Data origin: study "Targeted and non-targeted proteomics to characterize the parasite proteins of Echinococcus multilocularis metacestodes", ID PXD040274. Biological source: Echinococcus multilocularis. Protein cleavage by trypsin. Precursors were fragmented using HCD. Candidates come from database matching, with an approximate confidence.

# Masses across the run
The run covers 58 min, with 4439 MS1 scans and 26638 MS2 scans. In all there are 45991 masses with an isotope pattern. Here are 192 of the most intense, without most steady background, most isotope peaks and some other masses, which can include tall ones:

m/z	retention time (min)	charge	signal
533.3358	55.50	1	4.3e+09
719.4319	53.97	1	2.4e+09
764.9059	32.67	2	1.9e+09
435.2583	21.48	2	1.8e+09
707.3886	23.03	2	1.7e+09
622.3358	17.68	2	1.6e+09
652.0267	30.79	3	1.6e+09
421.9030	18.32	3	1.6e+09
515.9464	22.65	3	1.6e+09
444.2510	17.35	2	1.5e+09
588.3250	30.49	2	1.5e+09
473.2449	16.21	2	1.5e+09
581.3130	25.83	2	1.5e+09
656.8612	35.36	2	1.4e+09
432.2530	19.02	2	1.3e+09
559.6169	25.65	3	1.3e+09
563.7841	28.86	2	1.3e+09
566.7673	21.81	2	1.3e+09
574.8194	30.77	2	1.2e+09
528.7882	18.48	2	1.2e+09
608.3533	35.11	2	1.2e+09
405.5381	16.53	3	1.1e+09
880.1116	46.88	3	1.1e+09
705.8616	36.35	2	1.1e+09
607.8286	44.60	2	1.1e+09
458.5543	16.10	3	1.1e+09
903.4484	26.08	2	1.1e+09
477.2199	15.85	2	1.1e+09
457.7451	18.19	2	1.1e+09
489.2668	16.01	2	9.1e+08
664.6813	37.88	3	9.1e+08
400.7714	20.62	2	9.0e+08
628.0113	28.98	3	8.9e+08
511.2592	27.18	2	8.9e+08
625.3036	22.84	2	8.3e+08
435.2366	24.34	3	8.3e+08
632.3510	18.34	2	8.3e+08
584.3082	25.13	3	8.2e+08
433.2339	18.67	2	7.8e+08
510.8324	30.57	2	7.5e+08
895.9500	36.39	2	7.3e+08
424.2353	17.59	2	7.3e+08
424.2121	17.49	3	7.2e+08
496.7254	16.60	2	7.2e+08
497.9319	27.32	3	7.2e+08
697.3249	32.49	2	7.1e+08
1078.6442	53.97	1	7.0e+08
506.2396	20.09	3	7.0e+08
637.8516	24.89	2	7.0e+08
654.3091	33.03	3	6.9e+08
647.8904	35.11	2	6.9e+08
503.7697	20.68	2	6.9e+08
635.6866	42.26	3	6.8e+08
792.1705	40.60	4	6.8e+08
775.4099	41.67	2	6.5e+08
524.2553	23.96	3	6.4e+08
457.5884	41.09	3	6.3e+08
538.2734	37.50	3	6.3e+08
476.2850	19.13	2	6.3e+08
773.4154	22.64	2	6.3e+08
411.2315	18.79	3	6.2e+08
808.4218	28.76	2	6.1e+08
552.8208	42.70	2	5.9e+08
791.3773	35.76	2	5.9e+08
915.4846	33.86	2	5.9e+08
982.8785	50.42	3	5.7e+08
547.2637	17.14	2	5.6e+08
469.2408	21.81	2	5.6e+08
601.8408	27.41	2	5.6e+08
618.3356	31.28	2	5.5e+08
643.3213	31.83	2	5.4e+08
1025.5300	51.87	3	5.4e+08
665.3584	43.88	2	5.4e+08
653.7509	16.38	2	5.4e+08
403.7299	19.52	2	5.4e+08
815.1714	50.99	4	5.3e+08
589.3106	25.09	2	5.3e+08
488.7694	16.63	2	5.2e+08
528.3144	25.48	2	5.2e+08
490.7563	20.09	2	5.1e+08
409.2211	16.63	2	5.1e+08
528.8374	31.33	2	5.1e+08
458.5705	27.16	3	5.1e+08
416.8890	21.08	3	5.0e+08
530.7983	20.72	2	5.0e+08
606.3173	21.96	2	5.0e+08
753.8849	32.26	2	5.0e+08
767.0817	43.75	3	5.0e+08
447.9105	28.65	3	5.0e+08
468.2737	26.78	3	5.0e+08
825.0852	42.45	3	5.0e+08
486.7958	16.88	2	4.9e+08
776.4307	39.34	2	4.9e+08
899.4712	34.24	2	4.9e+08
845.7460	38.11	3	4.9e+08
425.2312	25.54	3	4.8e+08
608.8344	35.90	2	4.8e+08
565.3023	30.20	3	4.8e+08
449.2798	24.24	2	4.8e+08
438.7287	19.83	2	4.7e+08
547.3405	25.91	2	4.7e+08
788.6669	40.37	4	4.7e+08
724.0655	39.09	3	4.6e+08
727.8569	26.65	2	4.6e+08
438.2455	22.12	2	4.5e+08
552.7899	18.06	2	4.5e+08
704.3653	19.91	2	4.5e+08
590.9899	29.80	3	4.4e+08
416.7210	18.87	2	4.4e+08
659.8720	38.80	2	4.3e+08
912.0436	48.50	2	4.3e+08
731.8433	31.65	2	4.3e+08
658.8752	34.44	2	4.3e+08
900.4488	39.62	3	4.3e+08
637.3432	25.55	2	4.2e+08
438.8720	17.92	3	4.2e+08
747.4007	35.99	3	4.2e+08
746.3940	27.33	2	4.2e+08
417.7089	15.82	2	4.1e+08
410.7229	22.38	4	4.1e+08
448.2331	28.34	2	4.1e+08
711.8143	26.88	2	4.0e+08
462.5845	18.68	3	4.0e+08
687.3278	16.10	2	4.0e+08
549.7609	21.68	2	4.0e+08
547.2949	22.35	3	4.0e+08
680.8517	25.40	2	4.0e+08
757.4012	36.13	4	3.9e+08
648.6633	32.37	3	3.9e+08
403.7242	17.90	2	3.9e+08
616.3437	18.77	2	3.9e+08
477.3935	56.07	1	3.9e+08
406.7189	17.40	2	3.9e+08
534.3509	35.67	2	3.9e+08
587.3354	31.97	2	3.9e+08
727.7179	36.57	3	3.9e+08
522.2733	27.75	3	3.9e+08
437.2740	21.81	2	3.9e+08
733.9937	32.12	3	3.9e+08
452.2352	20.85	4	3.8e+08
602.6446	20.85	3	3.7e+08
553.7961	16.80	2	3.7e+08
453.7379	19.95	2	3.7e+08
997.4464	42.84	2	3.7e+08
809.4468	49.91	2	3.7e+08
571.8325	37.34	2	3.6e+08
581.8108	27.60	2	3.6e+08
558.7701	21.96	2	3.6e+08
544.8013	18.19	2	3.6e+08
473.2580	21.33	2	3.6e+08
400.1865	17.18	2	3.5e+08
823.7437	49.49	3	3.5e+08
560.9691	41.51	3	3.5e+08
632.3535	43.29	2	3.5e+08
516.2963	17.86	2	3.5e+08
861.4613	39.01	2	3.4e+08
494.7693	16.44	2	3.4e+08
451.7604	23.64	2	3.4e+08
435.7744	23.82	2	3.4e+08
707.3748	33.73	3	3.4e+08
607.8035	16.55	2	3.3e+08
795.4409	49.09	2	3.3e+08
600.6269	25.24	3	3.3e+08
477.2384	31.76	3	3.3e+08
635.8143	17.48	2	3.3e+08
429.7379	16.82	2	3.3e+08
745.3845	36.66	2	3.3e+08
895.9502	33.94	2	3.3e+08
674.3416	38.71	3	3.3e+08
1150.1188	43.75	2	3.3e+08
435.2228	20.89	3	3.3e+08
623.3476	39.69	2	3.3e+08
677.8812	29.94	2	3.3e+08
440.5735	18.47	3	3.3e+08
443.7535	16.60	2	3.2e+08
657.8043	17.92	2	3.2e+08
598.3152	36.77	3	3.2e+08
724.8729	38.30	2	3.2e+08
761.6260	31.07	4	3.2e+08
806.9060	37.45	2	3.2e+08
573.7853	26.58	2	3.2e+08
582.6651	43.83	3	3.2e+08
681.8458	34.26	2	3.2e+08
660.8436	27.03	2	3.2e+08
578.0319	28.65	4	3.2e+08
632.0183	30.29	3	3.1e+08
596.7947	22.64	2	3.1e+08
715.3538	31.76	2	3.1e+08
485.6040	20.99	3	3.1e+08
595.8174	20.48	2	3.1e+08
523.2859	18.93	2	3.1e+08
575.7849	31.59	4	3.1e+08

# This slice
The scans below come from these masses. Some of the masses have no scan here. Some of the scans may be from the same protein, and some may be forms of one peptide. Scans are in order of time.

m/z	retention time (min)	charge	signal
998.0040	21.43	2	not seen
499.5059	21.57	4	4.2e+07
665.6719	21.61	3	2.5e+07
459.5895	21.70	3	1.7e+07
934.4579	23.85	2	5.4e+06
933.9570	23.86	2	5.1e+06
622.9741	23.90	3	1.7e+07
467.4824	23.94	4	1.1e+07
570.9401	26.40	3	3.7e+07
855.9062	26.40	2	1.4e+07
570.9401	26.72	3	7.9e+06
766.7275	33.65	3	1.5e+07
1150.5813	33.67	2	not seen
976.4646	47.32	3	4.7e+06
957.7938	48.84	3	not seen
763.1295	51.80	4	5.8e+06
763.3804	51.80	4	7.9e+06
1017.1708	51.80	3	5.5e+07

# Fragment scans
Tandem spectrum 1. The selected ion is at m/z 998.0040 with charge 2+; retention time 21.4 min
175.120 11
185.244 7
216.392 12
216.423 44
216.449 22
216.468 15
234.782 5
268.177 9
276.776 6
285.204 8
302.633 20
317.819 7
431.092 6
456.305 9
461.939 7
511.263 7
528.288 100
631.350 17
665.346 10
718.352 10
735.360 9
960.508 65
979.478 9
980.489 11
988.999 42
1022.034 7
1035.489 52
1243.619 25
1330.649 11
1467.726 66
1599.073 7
Peak labels:
175.120	y1
268.177	b2-NH3
285.204	b2
511.263	b4-NH3
528.288	b4
631.350	y6
665.346	b5
718.352	b13^2
735.360	b6-NH3
960.508	y9
988.999	precursor-H2O^2
1035.489	b9
1243.619	y12
1330.649	y13
1467.726	y14
Candidate sequences: {"KRQDHSPADLSEALQSGR": 0.90}
Protein: Fructose-1,6-bisphosphatase isozyme 2 (EmuJ_000261600, A0A087W2S3)

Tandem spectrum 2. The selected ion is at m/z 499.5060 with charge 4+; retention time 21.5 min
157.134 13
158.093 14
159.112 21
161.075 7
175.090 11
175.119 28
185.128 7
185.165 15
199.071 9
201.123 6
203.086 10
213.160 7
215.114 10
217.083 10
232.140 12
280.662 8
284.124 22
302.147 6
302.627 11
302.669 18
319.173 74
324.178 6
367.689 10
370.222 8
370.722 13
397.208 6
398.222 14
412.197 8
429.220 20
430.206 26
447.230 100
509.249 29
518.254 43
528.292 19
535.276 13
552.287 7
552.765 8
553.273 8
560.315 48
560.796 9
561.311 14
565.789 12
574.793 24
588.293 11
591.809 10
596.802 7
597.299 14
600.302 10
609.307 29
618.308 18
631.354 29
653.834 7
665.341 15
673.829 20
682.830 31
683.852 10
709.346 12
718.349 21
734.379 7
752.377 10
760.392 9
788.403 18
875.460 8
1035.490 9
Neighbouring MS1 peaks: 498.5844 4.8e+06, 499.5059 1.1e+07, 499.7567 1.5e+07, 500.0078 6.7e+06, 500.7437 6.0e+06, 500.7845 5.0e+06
The same neutral mass as scan 1, in a different charge state and at about the same time. The peaks in common include that scan's b4, b5, b9, b13^2, y1 and y6.
Peak labels:
157.134	int AL-CO
158.093	y1-NH3
175.119	y1
185.128	int AL
199.071	int SE-H2O
201.123	int LS
215.114	y2-NH3
217.083	int SE
232.140	y2
280.662	y5^2
284.124	int PAD
302.147	y3-NH3
319.173	y3
367.689	b6-H2O^2
397.208	int PADL
429.220	y4-H2O
430.206	y4-NH3
447.230	y4
509.249	b9-H2O^2
518.254	b9^2
528.292	b4
560.315	y5
565.789	b10-H2O^2
574.793	b10^2
609.307	b11-H2O^2
618.308	b11^2
631.354	y6
665.341	b5
673.829	b12-H2O^2
682.830	b12^2
709.346	b13-H2O^2
718.349	b13^2
752.377	b6
760.392	y7
1035.490	b9
Candidate sequences: {"KRQDHSPADLSEALQSGR": 0.99}
Protein: Fructose-1,6-bisphosphatase isozyme 2 (EmuJ_000261600, A0A087W2S3)

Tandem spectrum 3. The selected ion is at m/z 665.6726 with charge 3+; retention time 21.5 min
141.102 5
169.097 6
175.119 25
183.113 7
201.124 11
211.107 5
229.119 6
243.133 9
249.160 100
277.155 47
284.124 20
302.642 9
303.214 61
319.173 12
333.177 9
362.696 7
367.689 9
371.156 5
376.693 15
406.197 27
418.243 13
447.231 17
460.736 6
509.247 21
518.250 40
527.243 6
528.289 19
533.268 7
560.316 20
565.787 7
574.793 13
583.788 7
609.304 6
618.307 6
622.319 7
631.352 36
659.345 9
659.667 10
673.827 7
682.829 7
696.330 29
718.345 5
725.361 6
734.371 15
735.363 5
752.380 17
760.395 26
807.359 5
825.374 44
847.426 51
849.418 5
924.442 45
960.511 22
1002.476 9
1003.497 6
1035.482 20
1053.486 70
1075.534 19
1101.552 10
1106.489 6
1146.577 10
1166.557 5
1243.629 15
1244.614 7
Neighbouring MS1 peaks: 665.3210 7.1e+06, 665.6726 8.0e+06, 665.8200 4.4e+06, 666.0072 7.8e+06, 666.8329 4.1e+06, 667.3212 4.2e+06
Same neutral mass as scan 2, in a different charge state and at about the same time. Shared peaks include that scan's b12^2, b13^2, y1, y3, y4, y5, y6 and y7.
Peak labels:
141.102	int PA-CO
169.097	int PA
175.119	y1
183.113	int LS-H2O
201.124	int LS
229.119	int DL
284.124	int PAD
319.173	y3
333.177	b5^2
367.689	b6-H2O^2
371.156	int SPAD
376.693	b6^2
447.231	y4
460.736	b8^2
509.247	b9-H2O^2
518.250	b9^2
528.289	b4
560.316	y5
565.787	b10-H2O^2
574.793	b10^2
609.304	b11-H2O^2
618.307	b11^2
622.319	y12^2
631.352	y6
659.667	precursor-H2O^3
673.827	b12-H2O^2
682.829	b12^2
718.345	b13^2
725.361	y14-H2O^2
734.371	y14^2
735.363	b6-NH3
752.380	b6
760.395	y7
847.426	y8
960.511	y9
1035.482	b9
1075.534	y10
1146.577	y11
1243.629	y12
Candidate sequences: {"KRQDHSPADLSEALQSGR": 0.99}
Protein: Fructose-1,6-bisphosphatase isozyme 2 (EmuJ_000261600, A0A087W2S3)

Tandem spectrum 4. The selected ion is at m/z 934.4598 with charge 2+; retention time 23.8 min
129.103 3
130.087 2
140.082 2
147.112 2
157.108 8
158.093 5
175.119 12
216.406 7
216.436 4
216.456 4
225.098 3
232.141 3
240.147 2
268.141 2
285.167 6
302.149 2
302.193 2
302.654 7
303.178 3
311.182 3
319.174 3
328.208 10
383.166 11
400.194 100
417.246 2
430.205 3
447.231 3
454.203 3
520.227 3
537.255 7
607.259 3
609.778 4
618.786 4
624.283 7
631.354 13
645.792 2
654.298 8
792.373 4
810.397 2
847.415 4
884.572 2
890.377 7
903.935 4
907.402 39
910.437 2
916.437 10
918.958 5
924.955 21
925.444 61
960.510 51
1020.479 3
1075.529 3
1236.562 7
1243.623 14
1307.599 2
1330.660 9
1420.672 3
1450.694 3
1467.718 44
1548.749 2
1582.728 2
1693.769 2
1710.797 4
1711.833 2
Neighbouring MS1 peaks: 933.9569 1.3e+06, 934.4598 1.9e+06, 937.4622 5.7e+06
Peak labels:
157.108	y1-H2O
158.093	y1-NH3
175.119	y1
225.098	int HS
232.141	y2
268.141	b2-NH3
285.167	b2
302.149	y3-NH3
319.174	y3
383.166	b3-NH3
400.194	b3
430.205	y4-NH3
447.231	y4
454.203	b8^2
520.227	b4-NH3
537.255	b4
607.259	b5-NH3
609.778	b11-H2O^2
618.786	b11^2
624.283	b5
631.354	y6
645.792	b12-NH3^2
654.298	b12^2
792.373	b7
847.415	y8
890.377	b8-NH3
907.402	b8
924.955	precursor-H2O^2
925.444	precursor-NH3^2
960.510	y9
1020.479	b9
1075.529	y10
1236.562	b11
1243.623	y12
1307.599	b12
1330.660	y13
1420.672	b13
1450.694	y14-NH3
1467.718	y14
1548.749	b14
1582.728	y15
1693.769	y16-NH3
1710.797	y16
Candidate sequences: {"RQDHSPADLSEALQSGR with an M+1 precursor": 0.99}
Protein: Fructose-1,6-bisphosphatase isozyme 2 (EmuJ_000261600, A0A087W2S3)

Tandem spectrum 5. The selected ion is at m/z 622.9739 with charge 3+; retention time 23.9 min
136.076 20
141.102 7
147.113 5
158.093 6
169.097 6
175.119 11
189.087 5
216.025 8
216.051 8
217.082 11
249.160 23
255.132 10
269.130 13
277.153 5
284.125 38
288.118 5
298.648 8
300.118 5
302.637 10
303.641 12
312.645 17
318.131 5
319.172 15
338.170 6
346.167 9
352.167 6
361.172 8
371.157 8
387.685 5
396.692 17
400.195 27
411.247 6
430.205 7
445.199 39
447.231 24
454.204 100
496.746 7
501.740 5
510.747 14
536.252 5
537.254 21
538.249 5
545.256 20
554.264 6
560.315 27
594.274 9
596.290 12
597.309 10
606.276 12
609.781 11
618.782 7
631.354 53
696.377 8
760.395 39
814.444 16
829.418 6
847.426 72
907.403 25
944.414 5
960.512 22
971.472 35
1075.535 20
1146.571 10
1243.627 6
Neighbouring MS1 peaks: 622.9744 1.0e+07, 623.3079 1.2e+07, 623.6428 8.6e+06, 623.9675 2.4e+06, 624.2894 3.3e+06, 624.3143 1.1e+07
Compared with scan 1, this peptide measures about 128.09 Da lighter. Recurring here: scan 1's y1, y6, y9 and y12. Shifted by that mass: that scan's b4 to 400.195 (b3 here), b5 to 537.254 (b4 here), b9 to 907.403 (b8 here).
Peak labels:
141.102	int PA-CO
158.093	y1-NH3
169.097	int PA
175.119	y1
189.087	int SE-CO
217.082	int SE
269.130	b4^2
284.125	int PAD
288.118	int SEA
303.641	b5-H2O^2
312.645	b5^2
319.172	y3
352.167	b6-H2O^2
361.172	b6^2
371.157	int SPAD
387.685	b7-H2O^2
396.692	b7^2
400.195	b3
430.205	y4-NH3
445.199	b8-H2O^2
447.231	y4
454.204	b8^2
501.740	b9-H2O^2
510.747	b9^2
537.254	b4
545.256	b10-H2O^2
554.264	b10^2
560.315	y5
606.276	b5-H2O
609.781	b11-H2O^2
618.782	b11^2
631.354	y6
760.395	y7
829.418	y8-H2O
847.426	y8
907.403	b8
960.512	y9
1075.535	y10
1146.571	y11
1243.627	y12
Candidate sequences: {"RQDHSPADLSEALQSGR": 0.99}
Protein: Fructose-1,6-bisphosphatase isozyme 2 (EmuJ_000261600, A0A087W2S3)

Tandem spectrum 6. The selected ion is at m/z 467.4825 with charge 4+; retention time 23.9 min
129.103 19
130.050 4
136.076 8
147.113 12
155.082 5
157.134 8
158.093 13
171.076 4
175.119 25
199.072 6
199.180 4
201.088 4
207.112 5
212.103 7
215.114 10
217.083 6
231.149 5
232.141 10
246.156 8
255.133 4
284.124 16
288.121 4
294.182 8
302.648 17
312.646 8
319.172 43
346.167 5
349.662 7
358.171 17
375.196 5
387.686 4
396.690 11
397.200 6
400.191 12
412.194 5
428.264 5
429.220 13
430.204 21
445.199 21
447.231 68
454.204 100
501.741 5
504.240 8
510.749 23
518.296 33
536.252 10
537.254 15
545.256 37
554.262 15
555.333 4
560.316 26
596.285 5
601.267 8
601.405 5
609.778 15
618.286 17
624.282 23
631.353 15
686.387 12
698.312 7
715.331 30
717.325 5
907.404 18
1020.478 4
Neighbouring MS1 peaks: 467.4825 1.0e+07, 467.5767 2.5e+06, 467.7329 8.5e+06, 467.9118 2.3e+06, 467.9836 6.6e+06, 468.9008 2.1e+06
Same neutral mass as scan 5, at another charge and at about the same time. The peaks in common include scan 5's b8^2, b9^2, b10^2, y1, y3, y4, y5 and y6.
Peak labels:
158.093	y1-NH3
175.119	y1
199.072	int SE-H2O
201.088	int EA
215.114	y2-NH3
217.083	int SE
232.141	y2
284.124	int PAD
288.121	int SEA
312.646	b5^2
319.172	y3
387.686	b7-H2O^2
396.690	b7^2
400.191	b3
429.220	y4-H2O
430.204	y4-NH3
445.199	b8-H2O^2
447.231	y4
454.204	b8^2
501.741	b9-H2O^2
510.749	b9^2
537.254	b4
545.256	b10-H2O^2
554.262	b10^2
560.316	y5
596.285	a5
609.778	b11-H2O^2
624.282	b5
631.353	y6
907.404	b8
1020.478	b9
Candidate sequences: {"RQDHSPADLSEALQSGR": 0.99}
Protein: Fructose-1,6-bisphosphatase isozyme 2 (EmuJ_000261600, A0A087W2S3)

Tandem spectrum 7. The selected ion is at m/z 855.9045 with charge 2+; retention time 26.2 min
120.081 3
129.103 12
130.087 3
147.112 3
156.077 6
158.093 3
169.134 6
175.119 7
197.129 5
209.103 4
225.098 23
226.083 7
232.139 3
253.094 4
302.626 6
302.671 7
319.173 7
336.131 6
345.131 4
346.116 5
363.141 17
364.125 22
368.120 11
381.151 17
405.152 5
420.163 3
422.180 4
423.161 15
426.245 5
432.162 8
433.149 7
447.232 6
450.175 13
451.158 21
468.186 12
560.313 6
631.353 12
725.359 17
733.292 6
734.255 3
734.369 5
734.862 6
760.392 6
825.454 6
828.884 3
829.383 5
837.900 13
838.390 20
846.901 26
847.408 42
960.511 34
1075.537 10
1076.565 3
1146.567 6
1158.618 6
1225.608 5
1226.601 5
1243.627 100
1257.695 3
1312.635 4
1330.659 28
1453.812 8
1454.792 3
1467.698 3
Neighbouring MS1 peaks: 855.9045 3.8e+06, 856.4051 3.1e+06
Relative to scan 5, this peptide measures about 156.11 Da lighter. Shared peaks include that scan's y4, y5, y6, y7, y9, y10, y11 and y12. Moved by the same mass: scan 5's b4 to 381.151 (b3 here).
Peak labels:
158.093	y1-NH3
175.119	y1
225.098	int HS
226.083	b2-H2O
232.139	y2
253.094	int DH
319.173	y3
363.141	b3-H2O
364.125	b3-NH3
381.151	b3
447.232	y4
450.175	b4-H2O
451.158	b4-NH3
468.186	b4
560.313	y5
631.353	y6
725.359	y14-H2O^2
733.292	b7-H2O
734.369	y14^2
760.392	y7
846.901	precursor-H2O^2
847.408	precursor-NH3^2
960.511	y9
1075.537	y10
1146.567	y11
1225.608	y12-H2O
1226.601	y12-NH3
1243.627	y12
1312.635	y13-H2O
1330.659	y13
1467.698	y14
Candidate sequences: {"QDHSPADLSEALQSGR": 0.99}
Protein: Fructose-1,6-bisphosphatase isozyme 2 (EmuJ_000261600, A0A087W2S3)

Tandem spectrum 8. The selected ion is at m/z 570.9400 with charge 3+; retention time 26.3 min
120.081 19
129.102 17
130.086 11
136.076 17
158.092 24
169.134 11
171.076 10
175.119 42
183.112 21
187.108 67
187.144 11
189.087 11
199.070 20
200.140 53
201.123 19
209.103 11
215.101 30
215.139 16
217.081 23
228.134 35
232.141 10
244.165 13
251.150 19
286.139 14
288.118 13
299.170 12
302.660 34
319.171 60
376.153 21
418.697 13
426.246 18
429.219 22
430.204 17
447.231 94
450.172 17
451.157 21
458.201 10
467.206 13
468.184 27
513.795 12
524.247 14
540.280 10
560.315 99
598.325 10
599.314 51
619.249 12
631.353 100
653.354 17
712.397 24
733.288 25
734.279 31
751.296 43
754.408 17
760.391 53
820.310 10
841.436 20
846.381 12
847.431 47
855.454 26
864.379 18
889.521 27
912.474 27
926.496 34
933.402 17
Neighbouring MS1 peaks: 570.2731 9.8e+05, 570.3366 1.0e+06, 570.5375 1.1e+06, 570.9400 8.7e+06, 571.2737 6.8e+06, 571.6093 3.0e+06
The same neutral mass as scan 7, in a different charge state and at about the same time. Recurring here: that scan's b4, y1, y2, y3, y4, y5, y6 and y7.
Peak labels:
158.092	y1-NH3
175.119	y1
183.112	int LS-H2O
189.087	int SE-CO
199.070	int SE-H2O
201.123	int LS
217.081	int SE
232.141	y2
288.118	int SEA
319.171	y3
376.153	b7^2
429.219	y4-H2O
430.204	y4-NH3
447.231	y4
450.172	b4-H2O
451.157	b4-NH3
467.206	b9-H2O^2
468.184	b4
560.315	y5
619.249	b6-NH3
631.353	y6
733.288	b7-H2O
734.279	b7-NH3
751.296	b7
760.391	y7
846.381	b8-H2O
847.431	y8
864.379	b8
933.402	b9-H2O
Candidate sequences: {"QDHSPADLSEALQSGR": 0.99}
Protein: Fructose-1,6-bisphosphatase isozyme 2 (EmuJ_000261600, A0A087W2S3)

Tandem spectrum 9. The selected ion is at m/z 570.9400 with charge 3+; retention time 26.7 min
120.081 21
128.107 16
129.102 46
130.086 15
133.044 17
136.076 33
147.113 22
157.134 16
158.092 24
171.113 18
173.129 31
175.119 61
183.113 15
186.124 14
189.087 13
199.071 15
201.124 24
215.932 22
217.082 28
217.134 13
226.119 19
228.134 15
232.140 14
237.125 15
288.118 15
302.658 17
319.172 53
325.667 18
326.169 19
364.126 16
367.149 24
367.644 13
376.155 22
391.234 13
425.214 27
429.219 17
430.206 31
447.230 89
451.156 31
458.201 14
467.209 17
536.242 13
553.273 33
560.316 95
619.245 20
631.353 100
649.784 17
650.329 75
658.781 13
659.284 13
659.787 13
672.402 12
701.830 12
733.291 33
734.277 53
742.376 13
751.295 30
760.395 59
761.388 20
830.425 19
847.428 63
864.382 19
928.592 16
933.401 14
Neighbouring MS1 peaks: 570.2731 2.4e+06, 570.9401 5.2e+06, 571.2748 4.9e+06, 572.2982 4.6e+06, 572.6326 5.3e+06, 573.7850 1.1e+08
Same precursor as scan 8 and at about the same time. Recurring here: scan 8's y1, y2, y3, y4, y5, y6, y7 and y8.
Peak labels:
158.092	y1-NH3
173.129	int LS-CO
175.119	y1
183.113	int LS-H2O
189.087	int SE-CO
199.071	int SE-H2O
201.124	int LS
217.082	int SE
232.140	y2
288.118	int SEA
319.172	y3
364.126	b3-NH3
367.149	b7-H2O^2
367.644	b7-NH3^2
376.155	b7^2
429.219	y4-H2O
430.206	y4-NH3
447.230	y4
451.156	b4-NH3
467.209	b9-H2O^2
560.316	y5
619.245	b6-NH3
631.353	y6
733.291	b7-H2O
734.277	b7-NH3
742.376	y7-H2O
751.295	b7
760.395	y7
847.428	y8
864.382	b8
933.401	b9-H2O
Candidate sequences: {"QDHSPADLSEALQSGR": 0.99}
Protein: Fructose-1,6-bisphosphatase isozyme 2 (EmuJ_000261600, A0A087W2S3)

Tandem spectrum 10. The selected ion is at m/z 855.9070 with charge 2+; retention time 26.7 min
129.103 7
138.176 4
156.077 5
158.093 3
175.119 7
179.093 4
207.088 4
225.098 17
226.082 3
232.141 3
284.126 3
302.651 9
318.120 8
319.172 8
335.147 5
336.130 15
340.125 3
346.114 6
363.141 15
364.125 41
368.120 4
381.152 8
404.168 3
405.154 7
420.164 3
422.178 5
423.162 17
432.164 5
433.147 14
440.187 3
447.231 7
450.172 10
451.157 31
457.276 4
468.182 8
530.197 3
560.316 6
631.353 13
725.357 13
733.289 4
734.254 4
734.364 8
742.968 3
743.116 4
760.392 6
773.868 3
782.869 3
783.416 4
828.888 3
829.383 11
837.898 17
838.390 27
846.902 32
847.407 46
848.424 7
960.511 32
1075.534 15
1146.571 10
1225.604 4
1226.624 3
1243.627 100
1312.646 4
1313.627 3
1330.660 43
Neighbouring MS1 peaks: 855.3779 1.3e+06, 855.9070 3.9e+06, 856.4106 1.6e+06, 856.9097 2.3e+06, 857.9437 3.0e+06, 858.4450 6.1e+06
Same neutral mass as scan 8, in a different charge state and at about the same time. The peaks in common include scan 8's b4, y1, y2, y3, y4, y5, y6 and y7.
Peak labels:
158.093	y1-NH3
175.119	y1
207.088	int HS-H2O
225.098	int HS
226.082	b2-H2O
232.141	y2
284.126	int PAD
319.172	y3
340.125	int DHS
363.141	b3-H2O
364.125	b3-NH3
381.152	b3
440.187	a4
447.231	y4
450.172	b4-H2O
451.157	b4-NH3
468.182	b4
560.316	y5
631.353	y6
725.357	y14-H2O^2
733.289	b7-H2O
734.364	y14^2
760.392	y7
782.869	y15-H2O^2
846.902	precursor-H2O^2
847.407	precursor-H2O^2 iso1
960.511	y9
1075.534	y10
1146.571	y11
1243.627	y12
1312.646	y13-H2O
1313.627	y13-NH3
1330.660	y13
Candidate sequences: {"QDHSPADLSEALQSGR": 0.99}
Protein: Fructose-1,6-bisphosphatase isozyme 2 (EmuJ_000261600, A0A087W2S3)

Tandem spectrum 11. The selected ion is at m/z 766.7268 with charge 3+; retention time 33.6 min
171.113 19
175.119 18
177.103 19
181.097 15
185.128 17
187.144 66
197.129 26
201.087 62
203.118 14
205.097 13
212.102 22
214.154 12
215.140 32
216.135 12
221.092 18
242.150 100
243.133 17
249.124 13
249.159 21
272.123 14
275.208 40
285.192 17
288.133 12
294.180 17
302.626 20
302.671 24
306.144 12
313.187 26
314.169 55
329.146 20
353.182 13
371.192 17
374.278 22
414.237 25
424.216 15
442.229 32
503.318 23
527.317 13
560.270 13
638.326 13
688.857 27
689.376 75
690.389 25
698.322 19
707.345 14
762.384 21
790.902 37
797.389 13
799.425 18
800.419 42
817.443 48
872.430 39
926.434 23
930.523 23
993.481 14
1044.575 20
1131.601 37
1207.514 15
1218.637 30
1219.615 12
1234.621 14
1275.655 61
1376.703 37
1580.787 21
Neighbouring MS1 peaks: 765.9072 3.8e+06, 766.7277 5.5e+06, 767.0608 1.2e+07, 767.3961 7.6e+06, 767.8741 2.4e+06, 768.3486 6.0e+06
Peak labels:
171.113	int GI
177.103	int GF-CO
185.128	int IA
201.087	int AE
205.097	int GF
214.154	a3
215.140	int EL-CO
221.092	int YG
242.150	b3
243.133	int EL
249.124	int FT
275.208	y2
285.192	a4
288.133	int GFT-H2O
306.144	int GFT
313.187	b4
314.169	int IAE
371.192	int GIAE
374.278	y3
414.237	a5
424.216	b5-H2O
442.229	b5
503.318	y4
638.326	y12^2
688.857	y13^2
689.376	y6
762.384	y14^2
790.902	y15^2
799.425	y7-H2O
800.419	y7-NH3
817.443	y7
872.430	y16^2
930.523	y8
993.481	y18^2
1044.575	y9
1131.601	y10
1218.637	y11
1275.655	y12
1376.703	y13
1580.787	y15
Candidate sequences: {"AGIAELYGFTGSSNIQGEEVKK": 0.99}
Protein: Fructose-1,6-bisphosphatase isozyme 2 (EmuJ_000261600, A0A087W2S3)

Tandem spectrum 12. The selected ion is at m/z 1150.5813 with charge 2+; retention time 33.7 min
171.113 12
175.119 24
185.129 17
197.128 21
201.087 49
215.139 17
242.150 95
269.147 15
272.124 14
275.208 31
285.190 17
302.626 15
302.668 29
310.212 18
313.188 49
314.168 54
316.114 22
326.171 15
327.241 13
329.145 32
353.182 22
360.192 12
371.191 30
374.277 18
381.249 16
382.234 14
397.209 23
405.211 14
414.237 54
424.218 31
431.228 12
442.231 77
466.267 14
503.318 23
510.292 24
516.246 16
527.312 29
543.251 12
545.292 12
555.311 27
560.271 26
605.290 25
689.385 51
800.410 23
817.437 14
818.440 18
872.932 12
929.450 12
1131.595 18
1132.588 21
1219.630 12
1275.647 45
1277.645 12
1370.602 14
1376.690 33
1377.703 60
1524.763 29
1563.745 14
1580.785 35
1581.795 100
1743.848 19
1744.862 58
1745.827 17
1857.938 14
Peak labels:
171.113	int GI
185.129	int IA
201.087	int AE
242.150	b3
275.208	y2
285.190	a4
313.188	b4
316.114	int GEE
371.191	int GIAE
374.277	y3
414.237	a5
424.218	b5-H2O
442.231	b5
503.318	y4
555.311	b6
689.385	y6
800.410	y7-NH3
817.437	y7
818.440	y7 iso1
872.932	y16^2
929.450	y17^2
1132.588	y10
1219.630	y11
1377.703	y13
1524.763	y14
1563.745	y15-H2O
1581.795	y15
1744.862	y16
1857.938	y17
Candidate sequences: {"AGIAELYGFTGSSN[Deamidated]IQGEEVKK with an M+1 precursor": 0.65, "AGIAELYGFTGSSNIQGEEVKK with an M+2 precursor": 0.25}
Protein: Fructose-1,6-bisphosphatase isozyme 2 (EmuJ_000261600, A0A087W2S3)

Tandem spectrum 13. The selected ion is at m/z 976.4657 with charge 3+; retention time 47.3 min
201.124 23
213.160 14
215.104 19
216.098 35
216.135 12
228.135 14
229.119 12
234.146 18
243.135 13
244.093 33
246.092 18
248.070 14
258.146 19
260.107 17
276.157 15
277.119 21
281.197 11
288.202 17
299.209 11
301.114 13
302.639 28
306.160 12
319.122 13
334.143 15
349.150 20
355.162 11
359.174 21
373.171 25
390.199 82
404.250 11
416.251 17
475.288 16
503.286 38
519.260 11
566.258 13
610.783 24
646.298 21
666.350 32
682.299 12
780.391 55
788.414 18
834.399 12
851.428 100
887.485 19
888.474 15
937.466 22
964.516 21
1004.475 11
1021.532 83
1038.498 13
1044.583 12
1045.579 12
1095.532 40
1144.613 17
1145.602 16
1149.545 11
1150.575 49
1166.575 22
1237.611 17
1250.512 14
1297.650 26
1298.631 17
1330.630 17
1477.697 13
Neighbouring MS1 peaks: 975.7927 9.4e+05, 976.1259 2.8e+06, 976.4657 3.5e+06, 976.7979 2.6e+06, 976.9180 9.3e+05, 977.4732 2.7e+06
Peak labels:
201.124	int SI
216.098	int NE-CO
228.135	int IN
244.093	int NE
248.070	int SC[Carbamidomethyl]
258.146	y2-H2O
276.157	y2
277.119	int FE
281.197	b3-H2O
299.209	b3
301.114	int NEG
334.143	int FEG
349.150	int ANY
373.171	y3-NH3
390.199	y3
503.286	y4
666.350	y5
780.391	y6
834.399	y7-NH3
851.428	y7
964.516	y8
1021.532	y9
1038.498	b18^2
1150.575	y10
1297.650	y11
Candidate sequences: {"GKIYSINEGYASC[Carbamidomethyl]WFEGIANYINEK with an M+1 precursor": 0.90}
Protein: Fructose-1,6-bisphosphatase isozyme 2 (EmuJ_000261600, A0A087W2S3)

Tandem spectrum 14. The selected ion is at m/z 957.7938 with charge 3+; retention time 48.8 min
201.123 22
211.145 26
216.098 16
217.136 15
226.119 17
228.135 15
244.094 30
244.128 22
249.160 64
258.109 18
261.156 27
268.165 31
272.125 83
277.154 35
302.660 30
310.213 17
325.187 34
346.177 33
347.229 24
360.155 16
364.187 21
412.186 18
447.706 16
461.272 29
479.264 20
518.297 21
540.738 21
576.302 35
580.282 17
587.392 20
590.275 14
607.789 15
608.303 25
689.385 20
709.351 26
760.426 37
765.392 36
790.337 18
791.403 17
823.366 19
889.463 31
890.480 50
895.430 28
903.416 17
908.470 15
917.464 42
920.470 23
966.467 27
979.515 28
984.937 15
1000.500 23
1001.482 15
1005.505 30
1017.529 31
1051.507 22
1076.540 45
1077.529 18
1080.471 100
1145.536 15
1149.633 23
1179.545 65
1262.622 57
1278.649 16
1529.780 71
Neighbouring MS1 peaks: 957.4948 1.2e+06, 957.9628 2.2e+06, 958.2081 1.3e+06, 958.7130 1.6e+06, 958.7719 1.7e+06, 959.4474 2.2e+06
Peak labels:
249.160	a2
277.154	b2
346.177	b3-H2O
364.187	b3
518.297	y4
890.480	y7-H2O
908.470	y7
979.515	y8
1149.633	y10
1278.649	y11
Candidate sequences: {"IYSINEGYASC[Carbamidomethyl]WFEGIANYINEKK with an M+2 precursor": 0.90}
Protein: Fructose-1,6-bisphosphatase isozyme 2 (EmuJ_000261600, A0A087W2S3)

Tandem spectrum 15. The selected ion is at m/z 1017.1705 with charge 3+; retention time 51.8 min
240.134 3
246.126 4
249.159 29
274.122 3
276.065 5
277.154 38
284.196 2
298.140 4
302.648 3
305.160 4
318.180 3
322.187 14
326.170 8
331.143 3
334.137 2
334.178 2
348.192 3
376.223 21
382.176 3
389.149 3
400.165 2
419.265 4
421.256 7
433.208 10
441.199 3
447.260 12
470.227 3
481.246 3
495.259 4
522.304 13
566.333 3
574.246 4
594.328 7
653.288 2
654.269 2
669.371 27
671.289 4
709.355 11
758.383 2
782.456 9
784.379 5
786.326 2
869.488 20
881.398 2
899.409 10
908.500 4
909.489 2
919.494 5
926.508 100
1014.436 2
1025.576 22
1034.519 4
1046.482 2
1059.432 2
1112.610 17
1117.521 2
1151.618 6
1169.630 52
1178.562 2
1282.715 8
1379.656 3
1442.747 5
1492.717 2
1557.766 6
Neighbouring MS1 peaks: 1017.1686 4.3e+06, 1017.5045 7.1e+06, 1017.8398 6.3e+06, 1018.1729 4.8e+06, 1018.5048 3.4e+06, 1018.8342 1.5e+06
Peak labels:
246.126	int C[Carbamidomethyl]L-CO
249.159	a2
274.122	int C[Carbamidomethyl]L
276.065	int DC[Carbamidomethyl]
277.154	b2
284.196	int IVA
305.160	y2-NH3
318.180	int VAF
322.187	y2
326.170	int DPL
331.143	int C[Carbamidomethyl]LG
334.137	int AFD
348.192	int SIF
376.223	b3
389.149	int IDC[Carbamidomethyl]
419.265	a4
421.256	y3
433.208	int VAFD
441.199	int DPLD
447.260	b4
470.227	int PLDGS
495.259	int FTVF
522.304	y4
566.333	a5
594.328	b5
669.371	y5
709.355	b6
782.456	y6
869.488	y7
908.500	y8-H2O
909.489	y8-NH3
919.494	b8
926.508	y8
1025.576	y9
1034.519	b9
1112.610	y10
1151.618	y11-H2O
1169.630	y11
1178.562	b11
1282.715	y12
1379.656	b13
1442.747	y13
1557.766	y14
Candidate sequences: {"YIVAFDPLDGSSNIDC[Carbamidomethyl]LGSVGSIFTVFR": 0.99}
Protein: Fructose-1,6-bisphosphatase isozyme 2 (EmuJ_000261600, A0A087W2S3)

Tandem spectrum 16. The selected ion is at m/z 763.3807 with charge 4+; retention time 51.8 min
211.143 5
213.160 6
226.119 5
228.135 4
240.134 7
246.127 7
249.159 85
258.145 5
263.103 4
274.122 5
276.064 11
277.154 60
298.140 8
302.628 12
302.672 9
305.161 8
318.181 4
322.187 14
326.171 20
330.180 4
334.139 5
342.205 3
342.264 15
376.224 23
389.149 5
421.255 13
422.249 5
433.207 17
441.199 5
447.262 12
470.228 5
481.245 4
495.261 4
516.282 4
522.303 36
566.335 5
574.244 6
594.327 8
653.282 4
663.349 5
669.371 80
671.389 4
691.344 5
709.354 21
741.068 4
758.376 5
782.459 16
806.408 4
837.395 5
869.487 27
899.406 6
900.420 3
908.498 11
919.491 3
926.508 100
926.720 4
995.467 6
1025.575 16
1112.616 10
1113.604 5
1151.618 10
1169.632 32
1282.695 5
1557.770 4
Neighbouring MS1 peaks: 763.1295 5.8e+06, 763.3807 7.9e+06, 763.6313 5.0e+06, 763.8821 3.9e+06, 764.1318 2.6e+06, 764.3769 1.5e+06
Peak labels:
211.143	int PL
213.160	int IV
228.135	int NI
240.134	int LGS-H2O
246.127	int C[Carbamidomethyl]L-CO
249.159	a2
258.145	int LGS
263.103	int FD
274.122	int C[Carbamidomethyl]L
276.064	int DC[Carbamidomethyl]
277.154	b2
305.161	y2-NH3
318.181	int VAF
322.187	y2
326.171	int DPL
334.139	int AFD
376.224	b3
389.149	int IDC[Carbamidomethyl]
421.255	y3
433.207	int VAFD
441.199	int DPLD
447.262	b4
495.261	int FTVF
522.303	y4
566.335	a5
594.327	b5
669.371	y5
691.344	b6-H2O
709.354	b6
782.459	y6
806.408	b7
869.487	y7
908.498	y8-H2O
919.491	b8
926.508	y8
1025.575	y9
1112.616	y10
1151.618	y11-H2O
1169.632	y11
1557.770	y14
Candidate sequences: {"YIVAFDPLDGSSNIDC[Carbamidomethyl]LGSVGSIFTVFR with an M+1 precursor": 0.95}
Protein: Fructose-1,6-bisphosphatase isozyme 2 (EmuJ_000261600, A0A087W2S3)

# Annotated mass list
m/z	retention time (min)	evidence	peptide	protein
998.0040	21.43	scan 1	KRQDHSPADLSEALQSGR	Fructose-1,6-bisphosphatase isozyme 2 (A0A087W2S3)
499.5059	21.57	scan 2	KRQDHSPADLSEALQSGR	Fructose-1,6-bisphosphatase isozyme 2 (A0A087W2S3)
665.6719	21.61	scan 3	KRQDHSPADLSEALQSGR	Fructose-1,6-bisphosphatase isozyme 2 (A0A087W2S3)
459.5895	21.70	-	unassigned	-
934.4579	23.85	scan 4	RQDHSPADLSEALQSGR with an M+1 precursor	Fructose-1,6-bisphosphatase isozyme 2 (A0A087W2S3)
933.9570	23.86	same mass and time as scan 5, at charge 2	RQDHSPADLSEALQSGR	Fructose-1,6-bisphosphatase isozyme 2 (A0A087W2S3)
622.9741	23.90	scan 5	RQDHSPADLSEALQSGR	Fructose-1,6-bisphosphatase isozyme 2 (A0A087W2S3)
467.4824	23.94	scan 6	RQDHSPADLSEALQSGR	Fructose-1,6-bisphosphatase isozyme 2 (A0A087W2S3)
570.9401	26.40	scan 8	QDHSPADLSEALQSGR	Fructose-1,6-bisphosphatase isozyme 2 (A0A087W2S3)
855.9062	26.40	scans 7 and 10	QDHSPADLSEALQSGR	Fructose-1,6-bisphosphatase isozyme 2 (A0A087W2S3)
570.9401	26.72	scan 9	QDHSPADLSEALQSGR	Fructose-1,6-bisphosphatase isozyme 2 (A0A087W2S3)
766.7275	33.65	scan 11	AGIAELYGFTGSSNIQGEEVKK	Fructose-1,6-bisphosphatase isozyme 2 (A0A087W2S3)
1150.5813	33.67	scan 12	AGIAELYGFTGSSN[Deamidated]IQGEEVKK with an M+1 precursor (uncertain)	Fructose-1,6-bisphosphatase isozyme 2 (A0A087W2S3)
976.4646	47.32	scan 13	GKIYSINEGYASC[Carbamidomethyl]WFEGIANYINEK with an M+1 precursor	Fructose-1,6-bisphosphatase isozyme 2 (A0A087W2S3)
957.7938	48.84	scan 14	IYSINEGYASC[Carbamidomethyl]WFEGIANYINEKK with an M+2 precursor	Fructose-1,6-bisphosphatase isozyme 2 (A0A087W2S3)
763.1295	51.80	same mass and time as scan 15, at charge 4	YIVAFDPLDGSSNIDC[Carbamidomethyl]LGSVGSIFTVFR	Fructose-1,6-bisphosphatase isozyme 2 (A0A087W2S3)
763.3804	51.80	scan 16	YIVAFDPLDGSSNIDC[Carbamidomethyl]LGSVGSIFTVFR with an M+1 precursor	Fructose-1,6-bisphosphatase isozyme 2 (A0A087W2S3)
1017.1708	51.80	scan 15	YIVAFDPLDGSSNIDC[Carbamidomethyl]LGSVGSIFTVFR	Fructose-1,6-bisphosphatase isozyme 2 (A0A087W2S3)

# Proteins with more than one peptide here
- Scans 1, 2, 3, 4, 5, 6, 7, 8, 9, 10, 11, 12, 13, 14, 15 and 16: 7 peptides of Fructose-1,6-bisphosphatase isozyme 2 (EmuJ_000261600, A0A087W2S3). These scans cover residues 73-94, 135-162, 164-181 and 230-255 of its 366 residues.